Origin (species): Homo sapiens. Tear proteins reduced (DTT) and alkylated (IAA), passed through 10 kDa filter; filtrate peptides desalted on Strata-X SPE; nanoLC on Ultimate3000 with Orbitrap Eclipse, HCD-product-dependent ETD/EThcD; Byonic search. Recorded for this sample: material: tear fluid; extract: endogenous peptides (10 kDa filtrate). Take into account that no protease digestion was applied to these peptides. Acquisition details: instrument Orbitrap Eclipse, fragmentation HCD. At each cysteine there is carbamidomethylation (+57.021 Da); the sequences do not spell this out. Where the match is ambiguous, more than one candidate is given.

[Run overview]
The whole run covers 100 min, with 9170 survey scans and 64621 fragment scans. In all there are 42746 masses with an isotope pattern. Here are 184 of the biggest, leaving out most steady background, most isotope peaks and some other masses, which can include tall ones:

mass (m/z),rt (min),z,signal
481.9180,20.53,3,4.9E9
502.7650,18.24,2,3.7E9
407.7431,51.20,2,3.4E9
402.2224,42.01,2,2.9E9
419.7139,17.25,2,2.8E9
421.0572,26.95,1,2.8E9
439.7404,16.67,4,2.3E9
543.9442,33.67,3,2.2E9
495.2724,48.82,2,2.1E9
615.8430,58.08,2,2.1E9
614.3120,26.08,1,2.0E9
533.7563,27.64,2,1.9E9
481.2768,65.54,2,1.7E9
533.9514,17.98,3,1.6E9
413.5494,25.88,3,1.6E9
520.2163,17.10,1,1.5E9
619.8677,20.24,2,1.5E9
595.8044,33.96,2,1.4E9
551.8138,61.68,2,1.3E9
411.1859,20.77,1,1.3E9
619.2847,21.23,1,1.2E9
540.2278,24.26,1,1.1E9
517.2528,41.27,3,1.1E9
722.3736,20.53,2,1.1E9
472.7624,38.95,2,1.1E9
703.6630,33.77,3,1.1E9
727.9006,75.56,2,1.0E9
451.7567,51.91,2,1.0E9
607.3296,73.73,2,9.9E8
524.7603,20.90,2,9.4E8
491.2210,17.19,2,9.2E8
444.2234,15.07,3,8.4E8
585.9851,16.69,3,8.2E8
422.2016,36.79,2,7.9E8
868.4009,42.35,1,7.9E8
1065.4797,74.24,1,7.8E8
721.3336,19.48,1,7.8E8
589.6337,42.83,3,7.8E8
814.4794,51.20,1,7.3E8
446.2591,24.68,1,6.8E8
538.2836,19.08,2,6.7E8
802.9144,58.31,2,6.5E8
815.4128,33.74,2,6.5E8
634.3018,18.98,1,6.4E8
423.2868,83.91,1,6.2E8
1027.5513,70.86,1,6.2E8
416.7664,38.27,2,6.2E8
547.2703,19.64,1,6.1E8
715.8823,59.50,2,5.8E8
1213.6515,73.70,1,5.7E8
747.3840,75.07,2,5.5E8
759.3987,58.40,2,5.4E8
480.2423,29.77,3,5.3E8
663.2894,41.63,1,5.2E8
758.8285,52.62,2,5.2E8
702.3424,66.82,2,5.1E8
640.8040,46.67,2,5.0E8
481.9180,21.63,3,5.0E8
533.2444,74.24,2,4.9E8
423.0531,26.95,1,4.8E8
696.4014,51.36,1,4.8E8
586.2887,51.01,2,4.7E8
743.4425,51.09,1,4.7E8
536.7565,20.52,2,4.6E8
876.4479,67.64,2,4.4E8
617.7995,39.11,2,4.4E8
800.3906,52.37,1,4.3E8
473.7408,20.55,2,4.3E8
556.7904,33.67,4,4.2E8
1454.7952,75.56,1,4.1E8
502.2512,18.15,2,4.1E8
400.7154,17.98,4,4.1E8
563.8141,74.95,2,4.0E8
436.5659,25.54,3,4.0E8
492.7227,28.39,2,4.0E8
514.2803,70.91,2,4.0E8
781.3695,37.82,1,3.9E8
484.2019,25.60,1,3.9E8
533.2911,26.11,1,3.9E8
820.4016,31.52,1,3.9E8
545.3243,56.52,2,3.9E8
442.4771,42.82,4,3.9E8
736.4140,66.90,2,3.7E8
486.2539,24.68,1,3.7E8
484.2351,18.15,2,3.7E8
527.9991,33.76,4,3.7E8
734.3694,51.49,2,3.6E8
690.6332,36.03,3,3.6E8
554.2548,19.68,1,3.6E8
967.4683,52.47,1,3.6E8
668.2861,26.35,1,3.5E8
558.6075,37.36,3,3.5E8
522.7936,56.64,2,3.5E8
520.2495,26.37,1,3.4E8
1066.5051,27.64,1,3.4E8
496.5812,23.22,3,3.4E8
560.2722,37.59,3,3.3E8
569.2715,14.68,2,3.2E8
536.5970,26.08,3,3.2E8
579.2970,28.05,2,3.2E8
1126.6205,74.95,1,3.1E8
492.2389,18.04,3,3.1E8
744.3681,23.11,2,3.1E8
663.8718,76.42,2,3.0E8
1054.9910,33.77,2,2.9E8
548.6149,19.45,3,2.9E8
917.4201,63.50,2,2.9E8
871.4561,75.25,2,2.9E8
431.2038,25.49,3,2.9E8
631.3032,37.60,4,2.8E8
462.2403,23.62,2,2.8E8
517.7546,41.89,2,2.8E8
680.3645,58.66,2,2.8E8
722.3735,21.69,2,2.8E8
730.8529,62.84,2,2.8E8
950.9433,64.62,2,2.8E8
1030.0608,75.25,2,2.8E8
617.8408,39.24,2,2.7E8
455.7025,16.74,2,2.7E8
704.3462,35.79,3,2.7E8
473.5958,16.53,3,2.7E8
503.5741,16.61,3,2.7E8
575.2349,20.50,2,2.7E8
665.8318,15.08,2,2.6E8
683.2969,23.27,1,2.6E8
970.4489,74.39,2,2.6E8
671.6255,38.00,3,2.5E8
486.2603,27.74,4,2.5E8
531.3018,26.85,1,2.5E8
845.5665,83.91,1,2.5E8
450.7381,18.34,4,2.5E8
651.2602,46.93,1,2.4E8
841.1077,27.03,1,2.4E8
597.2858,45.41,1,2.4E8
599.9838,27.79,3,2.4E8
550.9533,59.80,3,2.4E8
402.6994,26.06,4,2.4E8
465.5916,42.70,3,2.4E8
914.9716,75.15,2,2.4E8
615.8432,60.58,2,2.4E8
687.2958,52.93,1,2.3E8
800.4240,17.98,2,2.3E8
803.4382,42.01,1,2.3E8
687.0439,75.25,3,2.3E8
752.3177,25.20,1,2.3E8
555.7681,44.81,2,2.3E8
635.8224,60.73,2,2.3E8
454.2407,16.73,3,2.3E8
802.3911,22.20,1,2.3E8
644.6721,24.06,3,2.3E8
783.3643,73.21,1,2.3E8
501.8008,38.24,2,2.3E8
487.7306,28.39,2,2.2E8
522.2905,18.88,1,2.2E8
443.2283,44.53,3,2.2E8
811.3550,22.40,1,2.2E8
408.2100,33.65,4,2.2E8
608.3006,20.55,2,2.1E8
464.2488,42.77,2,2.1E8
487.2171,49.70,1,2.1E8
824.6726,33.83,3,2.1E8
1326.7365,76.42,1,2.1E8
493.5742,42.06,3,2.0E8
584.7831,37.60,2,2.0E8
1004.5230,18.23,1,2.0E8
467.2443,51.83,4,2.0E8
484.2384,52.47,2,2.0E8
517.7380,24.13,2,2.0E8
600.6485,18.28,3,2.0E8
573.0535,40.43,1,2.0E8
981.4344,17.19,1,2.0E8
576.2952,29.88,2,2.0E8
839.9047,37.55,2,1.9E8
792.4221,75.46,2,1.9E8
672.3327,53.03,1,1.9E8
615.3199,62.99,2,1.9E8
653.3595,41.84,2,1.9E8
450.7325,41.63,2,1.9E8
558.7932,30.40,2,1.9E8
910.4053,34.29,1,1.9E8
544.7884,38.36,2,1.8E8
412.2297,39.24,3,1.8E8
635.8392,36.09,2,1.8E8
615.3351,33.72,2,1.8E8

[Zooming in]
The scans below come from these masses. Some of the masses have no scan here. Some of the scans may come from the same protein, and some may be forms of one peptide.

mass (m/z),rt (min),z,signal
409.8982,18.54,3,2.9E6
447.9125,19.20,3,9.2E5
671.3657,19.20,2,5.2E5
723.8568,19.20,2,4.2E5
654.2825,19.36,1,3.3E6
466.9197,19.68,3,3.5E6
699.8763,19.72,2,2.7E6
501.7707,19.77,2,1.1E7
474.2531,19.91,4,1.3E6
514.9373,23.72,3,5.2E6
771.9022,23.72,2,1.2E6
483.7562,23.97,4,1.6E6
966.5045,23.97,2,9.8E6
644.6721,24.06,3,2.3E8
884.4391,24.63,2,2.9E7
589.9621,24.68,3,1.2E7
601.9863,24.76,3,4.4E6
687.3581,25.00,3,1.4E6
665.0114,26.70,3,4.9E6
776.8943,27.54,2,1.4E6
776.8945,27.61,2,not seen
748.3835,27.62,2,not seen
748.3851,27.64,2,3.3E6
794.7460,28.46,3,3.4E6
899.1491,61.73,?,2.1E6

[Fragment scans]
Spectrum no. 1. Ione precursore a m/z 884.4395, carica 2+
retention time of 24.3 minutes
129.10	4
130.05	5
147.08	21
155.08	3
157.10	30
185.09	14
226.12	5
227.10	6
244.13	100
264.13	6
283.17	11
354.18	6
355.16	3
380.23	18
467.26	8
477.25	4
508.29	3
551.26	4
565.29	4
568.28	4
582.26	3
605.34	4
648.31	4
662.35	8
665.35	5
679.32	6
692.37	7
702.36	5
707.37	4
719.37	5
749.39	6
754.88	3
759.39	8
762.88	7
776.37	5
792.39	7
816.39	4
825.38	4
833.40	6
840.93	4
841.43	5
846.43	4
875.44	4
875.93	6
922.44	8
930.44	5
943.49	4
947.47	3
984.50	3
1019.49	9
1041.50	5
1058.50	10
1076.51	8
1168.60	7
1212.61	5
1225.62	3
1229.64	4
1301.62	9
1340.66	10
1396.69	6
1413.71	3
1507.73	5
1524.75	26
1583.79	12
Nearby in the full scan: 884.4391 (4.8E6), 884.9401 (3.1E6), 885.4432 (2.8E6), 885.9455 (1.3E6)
Call: SPPGKPQGPPPQGGNQPQ
ID confidence: 0.99
From: Basic salivary proline-rich protein 2 (PRB2, P02812) (or a close relative)
Fragment annotation:
244.13 y2
157.10 a2
1524.75 b16
147.08 y1
380.23 internal-PPGK
185.09 b2
1583.79 y16
283.17 internal-PGK
1019.49 y10
1301.62 y13
922.44 y9
467.26 b5
1076.51 y11
762.88 b16^2
1168.60 b12
792.39 y16^2
692.37 b7
1396.69 b15
227.10 y2-NH3
354.18 y3-H2O
749.39 b8
875.93 parent-NH3^2
264.13 b3-H2O
226.12 y2-H2O
130.05 y1-NH3
841.43 y17^2 isotope
1507.73 b16-NH3
840.93 y17^2
875.44 parent-H2O^2
825.38 y8
846.43 b9
605.34 internal-PPGKPQ
943.49 b10
355.16 y3-NH3
1225.62 b13
508.29 internal-PGKPQ
155.08 internal-PG
582.26 internal-PQGGNQ

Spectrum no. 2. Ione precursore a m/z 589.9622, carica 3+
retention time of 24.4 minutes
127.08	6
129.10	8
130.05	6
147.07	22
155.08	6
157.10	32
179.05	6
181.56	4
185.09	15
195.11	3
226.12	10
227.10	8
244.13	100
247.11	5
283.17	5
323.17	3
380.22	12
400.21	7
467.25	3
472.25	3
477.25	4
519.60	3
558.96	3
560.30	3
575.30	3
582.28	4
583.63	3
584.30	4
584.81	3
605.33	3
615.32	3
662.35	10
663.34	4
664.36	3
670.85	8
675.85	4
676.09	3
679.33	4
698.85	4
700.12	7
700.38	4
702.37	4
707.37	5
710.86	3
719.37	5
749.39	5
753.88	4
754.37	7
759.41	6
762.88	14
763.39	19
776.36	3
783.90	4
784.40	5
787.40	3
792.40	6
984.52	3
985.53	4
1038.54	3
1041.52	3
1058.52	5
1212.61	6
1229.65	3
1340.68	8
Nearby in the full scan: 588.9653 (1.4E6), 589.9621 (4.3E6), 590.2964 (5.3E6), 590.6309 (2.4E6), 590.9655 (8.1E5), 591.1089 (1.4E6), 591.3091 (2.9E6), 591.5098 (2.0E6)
Same neutral mass as scan 1, at another charge and at about the same time. Recurring here: scan 1's b2, b8, b16^2, y1, y2 and y16^2.
Call: SPPGKPQGPPPQGGNQPQ
ID confidence: 0.90
From: Basic salivary proline-rich protein 2 (PRB2, P02812) (or a close relative)
Fragment annotation:
244.13 y2
157.10 a2
147.07 y1
763.39 b16^2 isotope
185.09 b2
762.88 b16^2
226.12 y2-H2O
227.10 y2-NH3
754.37 b16-NH3^2
155.08 internal-PG
130.05 y1-NH3
792.40 y16^2
749.39 b8
283.17 internal-PGK
698.85 b15^2
783.90 y16-NH3^2
753.88 b16-H2O^2
195.11 internal-PP
472.25 b10^2
584.81 b12^2

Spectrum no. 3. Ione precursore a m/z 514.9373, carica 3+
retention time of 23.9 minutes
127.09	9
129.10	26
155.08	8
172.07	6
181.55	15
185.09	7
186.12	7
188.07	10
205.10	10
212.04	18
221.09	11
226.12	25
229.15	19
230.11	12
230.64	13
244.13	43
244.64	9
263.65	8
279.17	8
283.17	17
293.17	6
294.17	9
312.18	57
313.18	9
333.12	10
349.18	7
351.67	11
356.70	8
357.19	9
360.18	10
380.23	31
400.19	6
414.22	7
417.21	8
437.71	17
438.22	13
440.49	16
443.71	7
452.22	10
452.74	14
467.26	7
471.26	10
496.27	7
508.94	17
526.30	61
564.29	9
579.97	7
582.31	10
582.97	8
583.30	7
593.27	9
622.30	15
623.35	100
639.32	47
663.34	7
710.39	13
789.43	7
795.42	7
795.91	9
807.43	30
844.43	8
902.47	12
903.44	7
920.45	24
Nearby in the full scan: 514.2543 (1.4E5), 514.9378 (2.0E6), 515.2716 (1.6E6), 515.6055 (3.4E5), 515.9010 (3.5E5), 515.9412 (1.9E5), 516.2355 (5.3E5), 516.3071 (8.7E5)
Call: GGNKPQGPPSPPGKPQ
ID confidence: 0.99
From: Basic salivary proline-rich protein 2 (PRB2, P02812)
Fragment annotation:
623.35 y6
526.30 y5
312.18 y6^2
639.32 b7
244.13 y2
380.23 internal-PPGK
807.43 y8
226.12 y2-H2O
920.45 b10
283.17 internal-PGK
508.94 parent-H2O^3
622.30 b7-NH3
452.74 y9^2
710.39 y7
360.18 b8-NH3^2
452.22 b10-NH3^2
127.09 internal-GP-CO
564.29 b6-H2O
357.19 b4
155.08 internal-GP
417.21 b9^2
263.65 y5^2
789.43 y8-H2O
186.12 internal-GK
185.09 internal-PS
903.44 b10-NH3
172.07 internal-GN

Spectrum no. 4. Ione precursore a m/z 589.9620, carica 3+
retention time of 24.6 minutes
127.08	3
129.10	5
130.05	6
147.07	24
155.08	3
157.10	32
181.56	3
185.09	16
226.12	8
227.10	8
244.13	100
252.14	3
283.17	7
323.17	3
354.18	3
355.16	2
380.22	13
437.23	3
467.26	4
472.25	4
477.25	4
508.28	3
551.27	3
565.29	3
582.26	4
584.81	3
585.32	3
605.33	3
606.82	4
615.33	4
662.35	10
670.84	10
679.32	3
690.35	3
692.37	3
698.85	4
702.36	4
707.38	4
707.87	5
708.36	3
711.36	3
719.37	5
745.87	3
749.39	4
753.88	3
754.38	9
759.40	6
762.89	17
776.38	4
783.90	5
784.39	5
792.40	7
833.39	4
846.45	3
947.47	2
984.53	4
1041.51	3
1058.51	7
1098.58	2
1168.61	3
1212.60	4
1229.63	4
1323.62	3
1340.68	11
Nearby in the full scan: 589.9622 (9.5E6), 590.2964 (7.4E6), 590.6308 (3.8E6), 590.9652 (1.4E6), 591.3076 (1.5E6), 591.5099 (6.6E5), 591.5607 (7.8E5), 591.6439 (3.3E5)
The same neutral mass as scan 1, at another charge and at about the same time. Recurring here: that scan's b7, b8, b9, b12, b16^2, y1, y2 and y16^2.
Call: SPPGKPQGPPPQGGNQPQ
ID confidence: 0.99
From: Basic salivary proline-rich protein 2 (PRB2, P02812) (or a close relative)
Fragment annotation:
244.13 y2
157.10 a2
147.07 y1
762.89 b16^2
185.09 b2
754.38 b16-NH3^2
226.12 y2-H2O
227.10 y2-NH3
792.40 y16^2
283.17 internal-PGK
130.05 y1-NH3
784.39 y16-NH3^2 isotope
783.90 y16-NH3^2
698.85 b15^2
749.39 b8
472.25 b10^2
467.26 b5
582.26 internal-PQGGNQ
690.35 b15-NH3^2
846.45 b9
692.37 b7
753.88 b16-H2O^2
1168.61 b12
584.81 b12^2
252.14 internal-PPG
355.16 y3-NH3

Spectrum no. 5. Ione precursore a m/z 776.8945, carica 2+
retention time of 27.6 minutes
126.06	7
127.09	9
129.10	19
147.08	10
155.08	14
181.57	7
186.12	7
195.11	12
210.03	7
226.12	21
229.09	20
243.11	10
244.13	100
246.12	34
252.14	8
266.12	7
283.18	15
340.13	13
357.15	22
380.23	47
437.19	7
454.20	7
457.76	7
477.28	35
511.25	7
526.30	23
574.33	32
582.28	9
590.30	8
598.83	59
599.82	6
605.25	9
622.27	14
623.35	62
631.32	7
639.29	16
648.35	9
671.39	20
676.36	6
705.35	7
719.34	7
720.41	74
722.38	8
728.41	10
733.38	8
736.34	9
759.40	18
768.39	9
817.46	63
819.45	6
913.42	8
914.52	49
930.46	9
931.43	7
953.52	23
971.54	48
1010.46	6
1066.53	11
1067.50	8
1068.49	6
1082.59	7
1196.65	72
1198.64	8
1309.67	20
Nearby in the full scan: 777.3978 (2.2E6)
Call: GGNQPQGPPPPPGKPQ
ID confidence: 0.99
From: Basic salivary proline-rich protein 2 (PRB2, P02812) (or a close relative)
Fragment annotation:
244.13 y2
720.41 y7
1196.65 y12
817.46 y8
623.35 y6
598.83 y12^2
914.52 y9
971.54 y10
380.23 internal-PPGK
477.28 internal-PPPGK
574.33 internal-PPPPGK
526.30 y5
357.15 b4
226.12 y2-H2O
229.09 b3
1309.67 b14
639.29 b7
283.18 internal-PGK
155.08 internal-GP
340.13 b4-NH3
195.11 internal-PP
243.11 internal-NQ
147.08 y1
930.46 b10
127.09 internal-GP-CO
736.34 b8
768.39 parent-NH3^2
252.14 internal-GPP
913.42 b10-NH3
186.12 internal-GK
454.20 b5
457.76 y9^2

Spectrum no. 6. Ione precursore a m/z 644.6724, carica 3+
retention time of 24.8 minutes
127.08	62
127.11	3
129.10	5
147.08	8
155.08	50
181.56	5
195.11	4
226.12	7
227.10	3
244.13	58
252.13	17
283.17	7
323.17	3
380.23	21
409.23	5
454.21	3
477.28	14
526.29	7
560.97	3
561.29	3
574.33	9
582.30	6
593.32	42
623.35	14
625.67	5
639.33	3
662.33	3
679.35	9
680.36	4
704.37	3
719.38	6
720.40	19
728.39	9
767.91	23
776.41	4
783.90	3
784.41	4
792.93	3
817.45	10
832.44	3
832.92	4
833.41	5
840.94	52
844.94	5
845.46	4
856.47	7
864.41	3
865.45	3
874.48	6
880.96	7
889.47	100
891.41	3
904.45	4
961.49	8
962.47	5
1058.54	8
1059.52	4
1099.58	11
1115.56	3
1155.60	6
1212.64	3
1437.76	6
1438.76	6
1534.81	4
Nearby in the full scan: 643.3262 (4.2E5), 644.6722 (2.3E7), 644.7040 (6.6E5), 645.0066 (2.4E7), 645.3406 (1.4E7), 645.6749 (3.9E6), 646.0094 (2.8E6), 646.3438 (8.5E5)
Call: GPPPQGGNKPQGPPPPGKPQ
ID confidence: 0.99
From: Basic salivary proline-rich protein 2 (PRB2, P02812) (or a close relative)
Fragment annotation:
889.47 y18^2
127.08 a2
244.13 y2
840.94 y17^2
155.08 b2
593.32 y18^3
380.23 internal-PPGK
720.40 y7
252.13 b3
623.35 y6
477.28 internal-PPPGK
1099.58 y11
817.45 y8
728.39 y15^2
574.33 internal-PPPPGK
147.08 y1
1058.54 b11
226.12 y2-H2O
526.29 y5
283.17 internal-PGK
880.96 y18-NH3^2
1438.76 y15-NH3
874.48 y9
833.41 b9
844.94 b18^2
409.23 y8^2
195.11 internal-PP
1115.56 b12
323.17 internal-PPQ
832.44 y17-NH3^2
783.90 y16-NH3^2
227.10 y2-NH3

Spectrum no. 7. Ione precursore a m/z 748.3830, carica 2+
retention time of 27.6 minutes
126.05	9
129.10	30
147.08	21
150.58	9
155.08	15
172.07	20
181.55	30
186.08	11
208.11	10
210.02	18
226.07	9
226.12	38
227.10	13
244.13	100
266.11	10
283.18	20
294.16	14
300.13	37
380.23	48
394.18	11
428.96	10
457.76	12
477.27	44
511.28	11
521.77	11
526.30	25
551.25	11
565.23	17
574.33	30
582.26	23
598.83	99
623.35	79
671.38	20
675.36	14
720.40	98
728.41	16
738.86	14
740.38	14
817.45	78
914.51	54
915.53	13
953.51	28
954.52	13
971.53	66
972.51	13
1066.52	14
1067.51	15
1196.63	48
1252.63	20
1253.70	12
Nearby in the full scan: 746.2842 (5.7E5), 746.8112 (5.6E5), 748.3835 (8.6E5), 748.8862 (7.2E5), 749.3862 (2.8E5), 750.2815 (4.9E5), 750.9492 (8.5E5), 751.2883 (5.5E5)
Relative to scan 5, this peptide measures about 57.02 Da lighter. The peaks in common include that scan's y6, y7, y8, y9, y9^2, y10, y12 and y12^2. Shifted by that mass: that scan's b3 to 172.07 (b2 here), b4 to 300.13 (b3 here), b7 to 582.26 (b6 here), b14 to 1252.63 (b13 here).
Call: GNQPQGPPPPPGKPQ
ID confidence: 0.99
From: Basic salivary proline-rich protein 2 (PRB2, P02812) (or a close relative)
Fragment annotation:
244.13 y2
598.83 y12^2
720.40 y7
623.35 y6
817.45 y8
971.53 y10
914.51 y9
1196.63 y12
380.23 internal-PPGK
226.12 y2-H2O
300.13 b3
526.30 y5
582.26 b6
147.08 y1
1252.63 b13
172.07 b2
565.23 b6-NH3
1067.51 b11
155.08 internal-GP
227.10 y2-NH3
457.76 y9^2

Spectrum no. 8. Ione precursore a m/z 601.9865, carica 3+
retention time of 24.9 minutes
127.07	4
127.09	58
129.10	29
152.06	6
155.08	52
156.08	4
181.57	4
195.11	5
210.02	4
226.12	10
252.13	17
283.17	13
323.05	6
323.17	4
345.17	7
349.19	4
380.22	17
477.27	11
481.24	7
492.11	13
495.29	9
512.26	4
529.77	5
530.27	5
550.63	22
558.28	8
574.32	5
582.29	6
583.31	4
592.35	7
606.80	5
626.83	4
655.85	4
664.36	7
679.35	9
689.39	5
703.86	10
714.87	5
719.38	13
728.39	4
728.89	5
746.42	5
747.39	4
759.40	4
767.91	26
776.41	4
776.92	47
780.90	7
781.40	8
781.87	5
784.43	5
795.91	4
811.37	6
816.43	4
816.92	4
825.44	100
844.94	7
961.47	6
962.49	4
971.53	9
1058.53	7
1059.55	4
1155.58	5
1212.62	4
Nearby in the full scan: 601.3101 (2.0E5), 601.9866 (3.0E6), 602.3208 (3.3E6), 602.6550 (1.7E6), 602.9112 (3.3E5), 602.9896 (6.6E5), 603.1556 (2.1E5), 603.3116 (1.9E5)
Against scan 6, the neutral mass is about 128.06 Da lighter. Shared peaks include that scan's b2, b3, b11 and b18^2. Moved by the same mass: scan 6's y6 to 495.29 (y5 here), y7 to 592.35 (y6 here), y8 to 689.39 (y7 here), y9 to 746.42 (y8 here), y11 to 971.53 (y10 here).
Call: GPPPQGGNKPQGPPPPGKP
ID confidence: 0.99
From: Basic salivary proline-rich protein 2 (PRB2, P02812) (or a close relative)
Fragment annotation:
825.44 y17^2
127.09 a2
155.08 b2
776.92 y16^2
550.63 y17^3
252.13 b3
283.17 y3-H2O
703.86 b15^2
226.12 internal-PQ
495.29 y5
971.53 y10
781.40 b17^2 isotope
558.28 b12^2
844.94 b18^2
664.36 y14^2
1058.53 b11
780.90 b17^2
592.35 y6
728.89 y15^2 isotope
746.42 y8
195.11 internal-PP
689.39 y7
530.27 b11^2 isotope
606.80 b13^2
529.77 b11^2
156.08 b2 isotope
816.92 y17-NH3^2
728.39 y15^2
349.19 b4
1212.62 b13
655.85 y14-NH3^2

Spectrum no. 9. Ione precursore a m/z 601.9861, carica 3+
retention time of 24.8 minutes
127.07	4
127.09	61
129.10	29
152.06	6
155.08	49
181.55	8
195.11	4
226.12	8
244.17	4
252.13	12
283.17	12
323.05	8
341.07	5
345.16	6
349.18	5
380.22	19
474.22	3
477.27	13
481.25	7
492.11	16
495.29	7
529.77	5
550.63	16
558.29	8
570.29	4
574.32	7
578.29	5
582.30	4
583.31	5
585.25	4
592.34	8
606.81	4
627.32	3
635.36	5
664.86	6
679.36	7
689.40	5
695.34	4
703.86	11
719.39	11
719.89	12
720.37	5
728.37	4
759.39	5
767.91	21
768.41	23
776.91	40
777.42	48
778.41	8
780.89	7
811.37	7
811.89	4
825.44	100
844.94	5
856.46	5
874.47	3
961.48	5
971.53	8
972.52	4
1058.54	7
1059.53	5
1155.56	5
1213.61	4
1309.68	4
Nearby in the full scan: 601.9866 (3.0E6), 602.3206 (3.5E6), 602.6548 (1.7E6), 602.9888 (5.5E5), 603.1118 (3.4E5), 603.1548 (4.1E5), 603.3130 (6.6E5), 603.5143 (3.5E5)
Same precursor as scan 8 and at about the same time. The peaks in common include that scan's b18^2, y5, y6, y7, y10, y16^2, y17^2 and y17^3.
Call: GPPPQGGNKPQGPPPPGKP
ID confidence: 0.99
From: Basic salivary proline-rich protein 2 (PRB2, P02812) (or a close relative)
Fragment annotation:
825.44 y17^2
127.09 a2
155.08 b2
777.42 y16^2 isotope
776.91 y16^2
768.41 y16-NH3^2
550.63 y17^3
252.13 b3
283.17 y3-H2O
719.89 y15-NH3^2
703.86 b15^2
558.29 b12^2
226.12 internal-PQ
971.53 y10
592.34 y6
495.29 y5
780.89 b17^2
1058.54 b11
689.40 y7
349.18 b4
844.94 b18^2
529.77 b11^2
695.34 b15-NH3^2
606.81 b13^2
1309.68 b14
582.30 internal-PQGGNK
244.17 y2
874.47 y9

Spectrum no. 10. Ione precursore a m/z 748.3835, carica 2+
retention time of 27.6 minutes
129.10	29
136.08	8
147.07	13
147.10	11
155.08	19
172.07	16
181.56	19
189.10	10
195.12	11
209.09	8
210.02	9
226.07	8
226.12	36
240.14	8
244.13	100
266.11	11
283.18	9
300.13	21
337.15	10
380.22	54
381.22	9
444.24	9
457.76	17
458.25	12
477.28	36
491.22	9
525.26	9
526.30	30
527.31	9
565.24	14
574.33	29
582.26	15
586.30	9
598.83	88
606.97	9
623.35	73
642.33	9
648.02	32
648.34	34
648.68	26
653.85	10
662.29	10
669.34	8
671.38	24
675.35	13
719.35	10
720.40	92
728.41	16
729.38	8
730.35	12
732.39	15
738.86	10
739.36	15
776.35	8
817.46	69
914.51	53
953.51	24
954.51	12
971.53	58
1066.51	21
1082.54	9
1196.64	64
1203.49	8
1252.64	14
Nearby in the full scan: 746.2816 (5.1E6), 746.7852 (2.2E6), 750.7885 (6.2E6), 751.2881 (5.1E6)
The same precursor as scan 7 and at about the same time. Recurring here: that scan's y6, y7, y8, y9, y9^2, y10, y12 and y12^2.
Call: GNQPQGPPPPPGKPQ
ID confidence: 0.99
From: Basic salivary proline-rich protein 2 (PRB2, P02812) (or a close relative)
Fragment annotation:
244.13 y2
720.40 y7
598.83 y12^2
623.35 y6
817.46 y8
1196.64 y12
971.53 y10
380.22 internal-PPGK
914.51 y9
226.12 y2-H2O
526.30 y5
574.33 internal-PPPPGK
300.13 b3
155.08 internal-GP
457.76 y9^2
172.07 b2
582.26 b6
565.24 b6-NH3
1252.64 b13
147.07 y1
675.35 b14^2
954.51 y10-NH3

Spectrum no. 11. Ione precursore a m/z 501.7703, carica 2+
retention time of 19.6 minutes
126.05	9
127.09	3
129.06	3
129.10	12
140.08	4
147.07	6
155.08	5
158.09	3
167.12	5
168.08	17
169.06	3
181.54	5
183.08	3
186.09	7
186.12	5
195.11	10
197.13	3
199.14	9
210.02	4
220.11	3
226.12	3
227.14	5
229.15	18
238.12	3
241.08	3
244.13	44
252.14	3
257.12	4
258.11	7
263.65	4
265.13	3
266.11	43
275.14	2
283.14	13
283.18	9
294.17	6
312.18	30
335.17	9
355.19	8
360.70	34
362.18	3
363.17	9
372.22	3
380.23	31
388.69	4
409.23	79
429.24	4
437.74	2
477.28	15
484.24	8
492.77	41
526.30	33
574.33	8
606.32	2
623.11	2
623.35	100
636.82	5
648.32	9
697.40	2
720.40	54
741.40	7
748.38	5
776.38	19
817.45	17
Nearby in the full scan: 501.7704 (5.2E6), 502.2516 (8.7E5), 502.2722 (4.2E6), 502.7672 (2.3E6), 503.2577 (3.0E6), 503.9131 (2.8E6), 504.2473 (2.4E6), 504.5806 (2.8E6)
Against scan 6, this peptide measures about 929.47 Da lighter. The peaks in common include scan 6's y1, y2, y5, y6, y7, y8 and y8^2. Moved by the same mass, divided by the ion's charge: scan 6's b12 to 186.09 (b2 here), y15^2 to 263.65 (y5^2 here).
Call: QGPPPPGKPQ
ID confidence: 0.99
From: Basic salivary proline-rich protein 2 (PRB2, P02812) (or a close relative)
Fragment annotation:
623.35 y6
409.23 y8^2
720.40 y7
244.13 y2
266.11 b3-NH3
492.77 parent-H2O^2
360.70 y7^2
526.30 y5
380.23 internal-PPGK
312.18 y6^2
168.08 b2-H2O
817.45 y8
477.28 internal-PPPGK
283.14 b3
195.11 internal-PP
363.17 b4-NH3
574.33 internal-PPPPGK
355.19 y3-NH3
186.09 b2
741.40 b8-H2O
147.07 y1
155.08 internal-GP
167.12 internal-PP-CO
186.12 internal-GK
429.24 y4
263.65 y5^2
127.09 internal-GP-CO
252.14 internal-GPP
226.12 y2-H2O
158.09 a2
362.18 b4-H2O
265.13 b3-H2O
169.06 b2-NH3
372.22 y3
129.06 y1-H2O
437.74 y9^2
606.32 y6-NH3

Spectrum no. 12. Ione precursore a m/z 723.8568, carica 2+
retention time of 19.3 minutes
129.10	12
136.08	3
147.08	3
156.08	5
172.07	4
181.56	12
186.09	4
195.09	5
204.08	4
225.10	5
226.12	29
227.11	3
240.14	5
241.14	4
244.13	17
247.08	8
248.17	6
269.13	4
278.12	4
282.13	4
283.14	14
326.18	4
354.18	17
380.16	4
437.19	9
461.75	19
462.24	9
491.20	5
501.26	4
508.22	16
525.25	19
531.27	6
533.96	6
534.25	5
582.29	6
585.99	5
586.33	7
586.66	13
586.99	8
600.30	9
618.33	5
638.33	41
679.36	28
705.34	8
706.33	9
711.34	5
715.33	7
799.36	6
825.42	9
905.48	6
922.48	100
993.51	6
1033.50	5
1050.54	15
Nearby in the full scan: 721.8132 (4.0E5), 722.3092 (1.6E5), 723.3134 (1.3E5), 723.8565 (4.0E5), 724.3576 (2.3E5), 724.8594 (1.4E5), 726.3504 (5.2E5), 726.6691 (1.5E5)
Call: GNPQGAPPQGGNKPQ
ID confidence: 0.99
From: Basic salivary proline-rich protein 2 (PRB2, P02812)
Fragment annotation:
922.48 y9
638.33 y13^2
226.12 y2-H2O
525.25 b6
461.75 y9^2
244.13 y2
354.18 internal-PQGA
508.22 b6-NH3
1050.54 y11
283.14 internal-PQG
437.19 b5-NH3
600.30 y6
825.42 y8
993.51 y10
711.34 y7-NH3
1033.50 y11-NH3
172.07 b2
380.16 b4-NH3
269.13 b3
147.08 y1

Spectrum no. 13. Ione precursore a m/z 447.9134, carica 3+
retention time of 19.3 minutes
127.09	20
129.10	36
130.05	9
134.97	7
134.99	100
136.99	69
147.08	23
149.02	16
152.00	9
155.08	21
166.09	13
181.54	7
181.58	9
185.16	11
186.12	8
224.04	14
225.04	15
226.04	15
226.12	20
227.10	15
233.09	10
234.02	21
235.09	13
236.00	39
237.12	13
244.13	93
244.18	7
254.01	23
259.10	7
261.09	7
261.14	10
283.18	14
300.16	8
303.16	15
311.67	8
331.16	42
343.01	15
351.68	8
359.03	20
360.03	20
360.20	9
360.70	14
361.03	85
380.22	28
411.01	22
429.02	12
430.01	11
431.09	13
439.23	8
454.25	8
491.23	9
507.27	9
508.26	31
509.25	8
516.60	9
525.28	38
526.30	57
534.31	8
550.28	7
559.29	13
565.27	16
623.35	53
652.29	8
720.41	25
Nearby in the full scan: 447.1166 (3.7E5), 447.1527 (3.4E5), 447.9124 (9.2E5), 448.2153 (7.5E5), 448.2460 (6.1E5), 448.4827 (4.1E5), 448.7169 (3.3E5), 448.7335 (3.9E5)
Compared with scan 11, this peptide measures about 339.19 Da heavier. Shared peaks include that scan's y1, y2, y5, y6, y7 and y7^2. Moved by the same mass: that scan's b2 to 525.28 (b5 here).
Call: NKPQGPPPPGKPQ
ID confidence: 0.99
From: Basic salivary proline-rich protein 2 (PRB2, P02812) (or a close relative)
Fragment annotation:
244.13 y2
526.30 y5
623.35 y6
525.28 b5
508.26 b5-NH3
720.41 y7
147.08 y1
226.12 b2-NH3
303.16 b6-NH3^2
227.10 y2-NH3
360.70 y7^2
283.18 internal-PGK
507.27 b5-H2O
130.05 y1-NH3
360.20 b7^2
351.68 b7-NH3^2
311.67 b6^2

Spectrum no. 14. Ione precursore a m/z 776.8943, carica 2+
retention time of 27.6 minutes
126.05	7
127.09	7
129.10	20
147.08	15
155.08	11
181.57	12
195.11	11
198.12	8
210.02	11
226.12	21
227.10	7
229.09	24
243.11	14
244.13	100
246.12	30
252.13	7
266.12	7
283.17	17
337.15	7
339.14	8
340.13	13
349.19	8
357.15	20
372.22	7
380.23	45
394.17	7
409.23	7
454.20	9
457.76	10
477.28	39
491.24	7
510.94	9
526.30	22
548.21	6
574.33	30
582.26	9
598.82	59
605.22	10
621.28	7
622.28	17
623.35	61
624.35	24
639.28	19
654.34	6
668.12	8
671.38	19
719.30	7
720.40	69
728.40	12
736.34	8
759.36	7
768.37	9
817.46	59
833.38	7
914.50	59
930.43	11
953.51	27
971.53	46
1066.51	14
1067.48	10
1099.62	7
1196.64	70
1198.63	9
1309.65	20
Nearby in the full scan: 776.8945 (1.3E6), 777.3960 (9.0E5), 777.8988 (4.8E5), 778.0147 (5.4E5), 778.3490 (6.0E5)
Same precursor as scan 5 and at about the same time. The peaks in common include scan 5's y6, y7, y8, y9, y9^2, y10, y12 and y12^2.
Call: GGNQPQGPPPPPGKPQ
ID confidence: 0.99
From: Basic salivary proline-rich protein 2 (PRB2, P02812) (or a close relative)
Fragment annotation:
244.13 y2
1196.64 y12
720.40 y7
623.35 y6
914.50 y9
598.82 y12^2
817.46 y8
971.53 y10
380.23 internal-PPGK
574.33 internal-PPPPGK
229.09 b3
526.30 y5
226.12 y2-H2O
357.15 b4
1309.65 b14
639.28 b7
283.17 internal-PGK
147.08 y1
243.11 internal-NQ
340.13 b4-NH3
155.08 internal-GP
930.43 b10
195.11 internal-PP
457.76 y9^2
768.37 parent-NH3^2
582.26 b6
454.20 b5
736.34 b8
339.14 b4-H2O
349.19 internal-GPPP
227.10 y2-NH3
409.23 y8^2
372.22 y3
833.38 b9
127.09 internal-GP-CO
252.13 internal-GPP
719.30 b8-NH3
621.28 b7-H2O
654.34 y13-NH3^2

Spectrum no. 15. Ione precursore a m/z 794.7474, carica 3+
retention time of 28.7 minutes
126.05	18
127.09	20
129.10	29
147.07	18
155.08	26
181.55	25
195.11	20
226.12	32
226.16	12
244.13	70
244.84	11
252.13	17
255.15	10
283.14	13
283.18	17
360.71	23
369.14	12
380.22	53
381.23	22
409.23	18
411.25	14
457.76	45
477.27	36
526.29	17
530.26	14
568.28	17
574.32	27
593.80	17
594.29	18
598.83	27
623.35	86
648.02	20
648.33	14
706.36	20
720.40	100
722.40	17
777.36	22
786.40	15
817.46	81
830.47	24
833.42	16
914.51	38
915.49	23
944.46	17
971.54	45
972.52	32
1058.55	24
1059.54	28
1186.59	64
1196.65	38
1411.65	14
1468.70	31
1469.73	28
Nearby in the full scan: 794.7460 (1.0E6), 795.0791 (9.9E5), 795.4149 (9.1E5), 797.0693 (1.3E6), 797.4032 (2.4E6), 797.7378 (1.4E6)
Against scan 5, the neutral mass is about 829.45 Da heavier. The peaks in common include that scan's y6, y7, y8, y9, y9^2, y10, y12 and y12^2. Shifted by that mass: that scan's b3 to 1058.55 (b11 here), b4 to 1186.59 (b12 here).
Call: KPQGPPPQGGNQPQGPPPPPGKPQ
ID confidence: 0.90
From: Basic salivary proline-rich protein 2 (PRB2, P02812) (or a close relative)
Fragment annotation:
720.40 y7
623.35 y6
817.46 y8
244.13 y2
1186.59 b12
971.54 y10
457.76 y9^2
914.51 y9
1196.65 y12
226.12 y2-H2O
598.83 y12^2
155.08 internal-GP
1058.55 b11
360.71 y7^2
127.09 internal-GP-CO
195.11 internal-PP
706.36 b14^2
147.07 y1
409.23 y8^2
252.13 internal-GPP
593.80 b12^2
526.29 y5

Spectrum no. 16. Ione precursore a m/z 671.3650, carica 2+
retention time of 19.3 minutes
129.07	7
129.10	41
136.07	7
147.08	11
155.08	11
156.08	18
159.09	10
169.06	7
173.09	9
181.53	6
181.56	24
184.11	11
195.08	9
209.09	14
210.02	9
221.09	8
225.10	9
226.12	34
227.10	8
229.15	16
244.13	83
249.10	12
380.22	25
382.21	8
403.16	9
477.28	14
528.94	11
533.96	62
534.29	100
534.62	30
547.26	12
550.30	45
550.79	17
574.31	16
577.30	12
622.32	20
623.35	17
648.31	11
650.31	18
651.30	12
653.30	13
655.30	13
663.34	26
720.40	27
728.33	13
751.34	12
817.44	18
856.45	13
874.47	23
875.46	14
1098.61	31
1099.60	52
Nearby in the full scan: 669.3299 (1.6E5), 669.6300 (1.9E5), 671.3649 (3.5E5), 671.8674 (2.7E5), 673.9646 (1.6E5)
Same neutral mass as scan 13, in a different charge state and at about the same time. Recurring here: that scan's y1, y2, y6 and y7.
Call: NKPQGPPPPGKPQ
ID confidence: 0.99
From: Basic salivary proline-rich protein 2 (PRB2, P02812) (or a close relative)
Fragment annotation:
244.13 y2
1099.60 y11
550.30 y11^2
226.12 b2-NH3
1098.61 b11
720.40 y7
380.22 internal-PPGK
874.47 y9
622.32 b6
623.35 y6
477.28 internal-PPPGK
147.08 y1
227.10 y2-NH3
129.07 y1-H2O

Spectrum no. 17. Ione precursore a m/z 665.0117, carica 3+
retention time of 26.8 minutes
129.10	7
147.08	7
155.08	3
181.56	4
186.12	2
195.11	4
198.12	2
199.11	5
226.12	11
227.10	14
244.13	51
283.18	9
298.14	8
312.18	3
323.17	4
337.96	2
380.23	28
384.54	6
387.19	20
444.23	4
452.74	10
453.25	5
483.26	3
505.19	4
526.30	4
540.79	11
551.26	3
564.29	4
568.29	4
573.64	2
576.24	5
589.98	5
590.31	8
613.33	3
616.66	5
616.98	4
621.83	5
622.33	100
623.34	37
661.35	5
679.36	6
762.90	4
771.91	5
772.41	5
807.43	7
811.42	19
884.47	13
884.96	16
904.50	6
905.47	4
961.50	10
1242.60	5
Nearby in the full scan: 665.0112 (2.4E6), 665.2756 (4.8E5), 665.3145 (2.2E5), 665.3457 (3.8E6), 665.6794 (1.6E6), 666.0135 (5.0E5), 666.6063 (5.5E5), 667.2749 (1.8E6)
Relative to scan 3, this peptide measures about 450.22 Da heavier. Recurring here: scan 3's y2, y5, y6^2, y8 and y9^2.
Call: GAPPQGGNKPQGPPSPPGKPQ
ID confidence: 0.99
From: Basic salivary proline-rich protein 2 (PRB2, P02812)
Fragment annotation:
622.33 y19^3
244.13 y2
380.23 internal-PPGK
884.96 y18^2 isotope
227.10 y2-NH3
884.47 y18^2
226.12 b3
452.74 y9^2
961.50 y10
283.18 internal-PGK
807.43 y8
147.08 y1
904.50 y9
772.41 y16^2 isotope
771.91 y16^2
526.30 y5
762.90 y16-H2O^2
323.17 b4
444.23 b10-NH3^2
312.18 y6^2
198.12 a3

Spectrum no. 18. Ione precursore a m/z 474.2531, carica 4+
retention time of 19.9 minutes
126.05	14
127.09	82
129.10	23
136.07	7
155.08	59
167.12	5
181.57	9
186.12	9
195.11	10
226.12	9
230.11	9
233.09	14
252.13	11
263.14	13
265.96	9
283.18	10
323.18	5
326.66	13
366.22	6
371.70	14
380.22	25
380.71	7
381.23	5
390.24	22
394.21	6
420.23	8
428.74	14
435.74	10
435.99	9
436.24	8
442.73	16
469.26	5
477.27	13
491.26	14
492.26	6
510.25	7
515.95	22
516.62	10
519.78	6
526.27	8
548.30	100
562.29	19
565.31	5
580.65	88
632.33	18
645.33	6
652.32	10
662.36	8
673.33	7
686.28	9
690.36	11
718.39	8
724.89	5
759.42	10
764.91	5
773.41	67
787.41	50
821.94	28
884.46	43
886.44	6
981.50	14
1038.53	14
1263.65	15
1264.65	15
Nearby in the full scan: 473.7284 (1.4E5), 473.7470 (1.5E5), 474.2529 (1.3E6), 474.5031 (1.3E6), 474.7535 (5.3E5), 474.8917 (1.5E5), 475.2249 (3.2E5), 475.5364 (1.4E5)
Call: GPPPPGKPQGPPPQGDKSR
ID confidence: 0.99
From: Basic salivary proline-rich protein 2 (PRB2, P02812) (or a close relative)
Fragment annotation:
548.30 y16^3
580.65 y17^3
127.09 a2
773.41 y15^2
155.08 b2
787.41 y7
884.46 y8
821.94 y16^2
515.95 y15^3
390.24 y3
562.29 y5
632.33 y12^2
442.73 y8^2
1264.65 y12 isotope
1263.65 y12
491.26 y9^2
1038.53 y10
428.74 b9^2
981.50 y9
263.14 y7^3
690.36 y6
252.13 b3
283.18 internal-PGK
435.74 y17^4
195.11 internal-PP
186.12 internal-GK
435.99 y17^4 isotope
226.12 internal-PQ
420.23 b9-NH3^2
673.33 y6-NH3
394.21 y7^2
519.78 y10^2
724.89 y14^2
764.91 y15-NH3^2
167.12 internal-PP-CO
565.31 internal-PGKPQG

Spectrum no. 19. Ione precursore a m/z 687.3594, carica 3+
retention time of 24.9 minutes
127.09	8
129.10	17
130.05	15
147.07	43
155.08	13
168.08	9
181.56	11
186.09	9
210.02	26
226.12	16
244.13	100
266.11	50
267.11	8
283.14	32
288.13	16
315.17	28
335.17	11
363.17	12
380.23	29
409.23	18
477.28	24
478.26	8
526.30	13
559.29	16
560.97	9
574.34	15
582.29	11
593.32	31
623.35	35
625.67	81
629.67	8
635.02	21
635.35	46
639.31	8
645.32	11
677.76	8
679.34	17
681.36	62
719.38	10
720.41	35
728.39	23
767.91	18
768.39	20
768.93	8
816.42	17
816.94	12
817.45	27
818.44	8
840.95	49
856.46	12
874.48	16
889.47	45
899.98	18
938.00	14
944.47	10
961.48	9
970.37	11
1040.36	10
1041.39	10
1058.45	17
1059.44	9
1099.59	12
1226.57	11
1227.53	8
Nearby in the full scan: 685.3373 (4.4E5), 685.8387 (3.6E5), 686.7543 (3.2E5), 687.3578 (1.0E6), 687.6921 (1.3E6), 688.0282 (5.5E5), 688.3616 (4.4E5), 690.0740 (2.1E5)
Compared with scan 6, the neutral mass is about 128.06 Da heavier. Shared peaks include that scan's y8, y8^2, y9, y11, y15^2, y17^2, y18^2 and y18^3. Moved by the same mass: scan 6's b2 to 283.14 (b3 here), b9 to 961.48 (b10 here).
Call: QGPPPQGGNKPQGPPPPGKPQ
ID confidence: 0.99
From: Basic salivary proline-rich protein 2 (PRB2, P02812) (or a close relative)
Fragment annotation:
244.13 y2
625.67 y19^3
681.36 parent-H2O^3
266.11 b3-NH3
840.95 y17^2
889.47 y18^2
147.07 y1
720.41 y7
623.35 y6
283.14 b3
593.32 y18^3
817.45 y8
728.39 y15^2
899.98 b19-H2O^2
409.23 y8^2
816.42 b17^2
226.12 y2-H2O
874.48 y9
574.34 internal-PPPPGK
130.05 y1-NH3
938.00 y19^2
155.08 internal-GP
526.30 y5
1099.59 y11
363.17 b4-NH3
1226.57 b13-NH3
944.47 b10-NH3
186.09 b2
961.48 b10
168.08 b2-H2O
127.09 internal-GP-CO

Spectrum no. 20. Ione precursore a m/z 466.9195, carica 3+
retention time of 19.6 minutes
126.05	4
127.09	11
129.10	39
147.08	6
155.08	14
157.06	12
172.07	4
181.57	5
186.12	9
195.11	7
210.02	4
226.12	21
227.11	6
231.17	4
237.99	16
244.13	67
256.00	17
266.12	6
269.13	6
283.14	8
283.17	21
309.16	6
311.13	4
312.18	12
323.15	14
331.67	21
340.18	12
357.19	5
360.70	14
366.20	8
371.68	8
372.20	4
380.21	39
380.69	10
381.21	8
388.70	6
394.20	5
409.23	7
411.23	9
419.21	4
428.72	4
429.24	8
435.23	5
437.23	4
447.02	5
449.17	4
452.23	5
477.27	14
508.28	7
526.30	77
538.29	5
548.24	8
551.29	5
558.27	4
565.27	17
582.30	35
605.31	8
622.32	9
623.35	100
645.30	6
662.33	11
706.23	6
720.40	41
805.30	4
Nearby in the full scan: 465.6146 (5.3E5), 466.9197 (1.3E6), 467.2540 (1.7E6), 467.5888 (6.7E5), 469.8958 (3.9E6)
Against scan 13, the neutral mass is about 57.02 Da heavier. Recurring here: scan 13's y1, y2, y5, y6, y7 and y7^2. Moved by the same mass, divided by the ion's charge: that scan's b5 to 582.30 (b6 here), b6^2 to 340.18 (b7^2 here), b7^2 to 388.70 (b8^2 here).
Call: GNKPQGPPPPGKPQ
ID confidence: 0.99
From: Basic salivary proline-rich protein 2 (PRB2, P02812) (or a close relative)
Fragment annotation:
623.35 y6
526.30 y5
244.13 y2
720.40 y7
582.30 b6
331.67 b7-NH3^2
283.17 internal-PGK
226.12 y2-H2O
565.27 b6-NH3
155.08 internal-GP
360.70 y7^2
312.18 y6^2
340.18 b7^2
127.09 internal-GP-CO
662.33 b7-NH3
186.12 internal-GK
411.23 y4-H2O
429.24 y4
283.14 b3-NH3
409.23 y8^2
195.11 internal-PP
147.08 y1
388.70 b8^2
172.07 b2
437.23 b9^2
428.72 b9-NH3^2

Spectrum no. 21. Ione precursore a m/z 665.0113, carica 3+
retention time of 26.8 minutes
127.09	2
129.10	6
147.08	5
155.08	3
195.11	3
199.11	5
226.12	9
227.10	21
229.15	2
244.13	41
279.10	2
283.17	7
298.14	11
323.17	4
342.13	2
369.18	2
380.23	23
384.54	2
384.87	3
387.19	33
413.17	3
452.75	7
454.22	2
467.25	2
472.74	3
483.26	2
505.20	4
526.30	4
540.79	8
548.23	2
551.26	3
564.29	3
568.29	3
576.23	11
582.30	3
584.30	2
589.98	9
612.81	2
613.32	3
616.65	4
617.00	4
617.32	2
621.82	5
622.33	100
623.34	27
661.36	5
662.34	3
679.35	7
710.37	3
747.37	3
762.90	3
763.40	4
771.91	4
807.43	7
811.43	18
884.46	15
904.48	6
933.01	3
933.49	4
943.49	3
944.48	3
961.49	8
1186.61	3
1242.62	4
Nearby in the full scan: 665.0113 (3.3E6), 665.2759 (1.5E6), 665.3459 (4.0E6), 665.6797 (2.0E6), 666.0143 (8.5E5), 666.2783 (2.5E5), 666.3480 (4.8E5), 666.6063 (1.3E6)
Same precursor as scan 17 and at about the same time. Shared peaks include that scan's y2, y5, y9, y9^2, y10, y16^2, y18^2 and y19^3.
Call: GAPPQGGNKPQGPPSPPGKPQ
ID confidence: 0.99
From: Basic salivary proline-rich protein 2 (PRB2, P02812)
Fragment annotation:
622.33 y19^3
244.13 y2
623.34 y6
380.23 internal-PPGK
227.10 y2-NH3
884.46 y18^2
226.12 b3
589.98 y18^3
961.49 y10
452.75 y9^2
283.17 internal-PGK
807.43 b9
904.48 y9
147.08 y1
771.91 y16^2
526.30 y5
763.40 y16-NH3^2
323.17 b4
944.48 y10-NH3
551.26 internal-PPQGGN
1186.61 b13
943.49 y10-H2O
472.74 y10-NH3^2
762.90 y16-H2O^2

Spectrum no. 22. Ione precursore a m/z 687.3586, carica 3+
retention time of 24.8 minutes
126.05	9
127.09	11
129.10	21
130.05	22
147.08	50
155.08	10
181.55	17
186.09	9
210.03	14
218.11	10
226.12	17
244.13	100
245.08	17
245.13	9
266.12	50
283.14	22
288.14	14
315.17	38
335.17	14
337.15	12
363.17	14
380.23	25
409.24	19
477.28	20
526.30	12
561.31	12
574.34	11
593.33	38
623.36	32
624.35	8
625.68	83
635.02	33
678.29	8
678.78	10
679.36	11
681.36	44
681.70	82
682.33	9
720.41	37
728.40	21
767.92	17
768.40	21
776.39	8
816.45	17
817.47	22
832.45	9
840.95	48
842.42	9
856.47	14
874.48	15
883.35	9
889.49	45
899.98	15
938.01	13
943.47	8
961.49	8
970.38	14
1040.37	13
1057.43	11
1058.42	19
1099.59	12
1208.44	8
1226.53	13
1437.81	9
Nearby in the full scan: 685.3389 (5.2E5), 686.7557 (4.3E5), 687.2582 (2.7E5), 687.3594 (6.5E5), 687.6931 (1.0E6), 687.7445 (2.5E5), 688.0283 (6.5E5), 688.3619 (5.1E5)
Same precursor as scan 19 and at about the same time. The peaks in common include scan 19's y8^2, y11, y15^2, y17^2, y18^2, y18^3, y19^2 and y19^3.
Call: QGPPPQGGNKPQGPPPPGKPQ
ID confidence: 0.99
From: Basic salivary proline-rich protein 2 (PRB2, P02812) (or a close relative)
Fragment annotation:
244.13 y2
625.68 y19^3
681.70 parent-NH3^3
147.08 y1
266.12 b3-NH3
840.95 y17^2
889.49 y18^2
681.36 parent-H2O^3
593.33 y18^3
720.41 y7
623.36 y6
380.23 internal-PPGK
130.05 y1-NH3
817.47 y8
283.14 b3
728.40 y15^2
409.24 y8^2
226.12 y2-H2O
899.98 b19-H2O^2
363.17 b4-NH3
938.01 y19^2
1099.59 y11
526.30 y5
127.09 internal-GP-CO
574.34 internal-PPPPGK
155.08 internal-GP
186.09 b2
832.45 y17-NH3^2
961.49 b10

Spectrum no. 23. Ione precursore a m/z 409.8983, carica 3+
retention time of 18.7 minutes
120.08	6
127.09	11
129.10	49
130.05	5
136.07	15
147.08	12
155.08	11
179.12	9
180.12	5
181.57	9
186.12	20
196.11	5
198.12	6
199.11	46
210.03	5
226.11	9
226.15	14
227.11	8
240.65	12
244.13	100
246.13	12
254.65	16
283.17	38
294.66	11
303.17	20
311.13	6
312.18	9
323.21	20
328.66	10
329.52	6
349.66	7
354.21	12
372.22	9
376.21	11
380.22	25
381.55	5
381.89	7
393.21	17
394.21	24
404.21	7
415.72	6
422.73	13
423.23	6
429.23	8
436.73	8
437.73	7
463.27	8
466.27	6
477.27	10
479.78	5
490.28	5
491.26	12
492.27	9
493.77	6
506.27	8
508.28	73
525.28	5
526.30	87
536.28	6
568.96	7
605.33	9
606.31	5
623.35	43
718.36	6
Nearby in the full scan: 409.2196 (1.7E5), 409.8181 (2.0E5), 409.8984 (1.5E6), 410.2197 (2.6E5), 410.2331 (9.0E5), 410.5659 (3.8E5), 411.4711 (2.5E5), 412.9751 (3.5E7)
Relative to scan 16, this peptide measures about 114.04 Da lighter. Recurring here: scan 16's y1, y2 and y6. Moved by the same mass: scan 16's b6 to 508.28 (b5 here).
Call: KPQGPPPPGKPQ
ID confidence: 0.99
From: Basic salivary proline-rich protein 2 (PRB2, P02812) (or a close relative)
Fragment annotation:
244.13 y2
526.30 y5
508.28 b5
623.35 y6
283.17 internal-PGK
394.21 b4-NH3
186.12 internal-GK
303.17 b6^2
254.65 b5^2
226.15 b2
246.13 b5-NH3^2
354.21 b3
147.08 y1
491.26 b5-NH3
127.09 internal-GP-CO
155.08 internal-GP
294.66 b6-NH3^2
605.33 b6
372.22 y3
312.18 y6^2
429.23 y9-NH3^2
227.11 y2-NH3
130.05 y1-NH3
490.28 b5-H2O

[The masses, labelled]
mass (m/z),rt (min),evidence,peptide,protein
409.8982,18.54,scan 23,KPQGPPPPGKPQ,PRB2 (or a close relative)
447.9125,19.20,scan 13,NKPQGPPPPGKPQ,PRB2 (or a close relative)
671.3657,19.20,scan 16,NKPQGPPPPGKPQ,PRB2 (or a close relative)
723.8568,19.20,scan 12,GNPQGAPPQGGNKPQ,PRB2
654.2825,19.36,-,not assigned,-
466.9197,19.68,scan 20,GNKPQGPPPPGKPQ,PRB2 (or a close relative)
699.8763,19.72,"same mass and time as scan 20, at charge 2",GNKPQGPPPPGKPQ,PRB2 (or a close relative)
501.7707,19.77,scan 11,QGPPPPGKPQ,PRB2 (or a close relative)
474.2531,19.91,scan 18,GPPPPGKPQGPPPQGDKSR,PRB2 (or a close relative)
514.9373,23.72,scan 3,GGNKPQGPPSPPGKPQ,PRB2
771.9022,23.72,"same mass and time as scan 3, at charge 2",GGNKPQGPPSPPGKPQ,PRB2
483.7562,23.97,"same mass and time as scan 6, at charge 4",GPPPQGGNKPQGPPPPGKPQ,PRB2 (or a close relative)
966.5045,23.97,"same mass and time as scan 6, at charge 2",GPPPQGGNKPQGPPPPGKPQ,PRB2 (or a close relative)
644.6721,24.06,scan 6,GPPPQGGNKPQGPPPPGKPQ,PRB2 (or a close relative)
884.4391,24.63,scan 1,SPPGKPQGPPPQGGNQPQ,PRB2 (or a close relative)
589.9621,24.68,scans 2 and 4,SPPGKPQGPPPQGGNQPQ,PRB2 (or a close relative)
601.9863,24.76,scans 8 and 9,GPPPQGGNKPQGPPPPGKP,PRB2 (or a close relative)
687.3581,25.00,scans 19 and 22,QGPPPQGGNKPQGPPPPGKPQ,PRB2 (or a close relative)
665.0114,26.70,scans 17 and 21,GAPPQGGNKPQGPPSPPGKPQ,PRB2
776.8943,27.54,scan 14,GGNQPQGPPPPPGKPQ,PRB2 (or a close relative)
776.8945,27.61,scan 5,GGNQPQGPPPPPGKPQ,PRB2 (or a close relative)
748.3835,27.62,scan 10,GNQPQGPPPPPGKPQ,PRB2 (or a close relative)
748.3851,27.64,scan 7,GNQPQGPPPPPGKPQ,PRB2 (or a close relative)
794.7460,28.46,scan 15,KPQGPPPQGGNQPQGPPPPPGKPQ,PRB2 (or a close relative)
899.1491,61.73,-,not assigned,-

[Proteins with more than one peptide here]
- Scans 1, 2, 3, 4, 5, 6, 7, 8, 9, 10, 11, 12, 13, 14, 15, 16, 17, 18, 19, 20, 21, 22 and 23: 15 peptides of Basic salivary proline-rich protein 2 (PRB2, P02812). These scans cover residues 34-109 of its 416 residues. 12 of the peptides could also come from a close relative.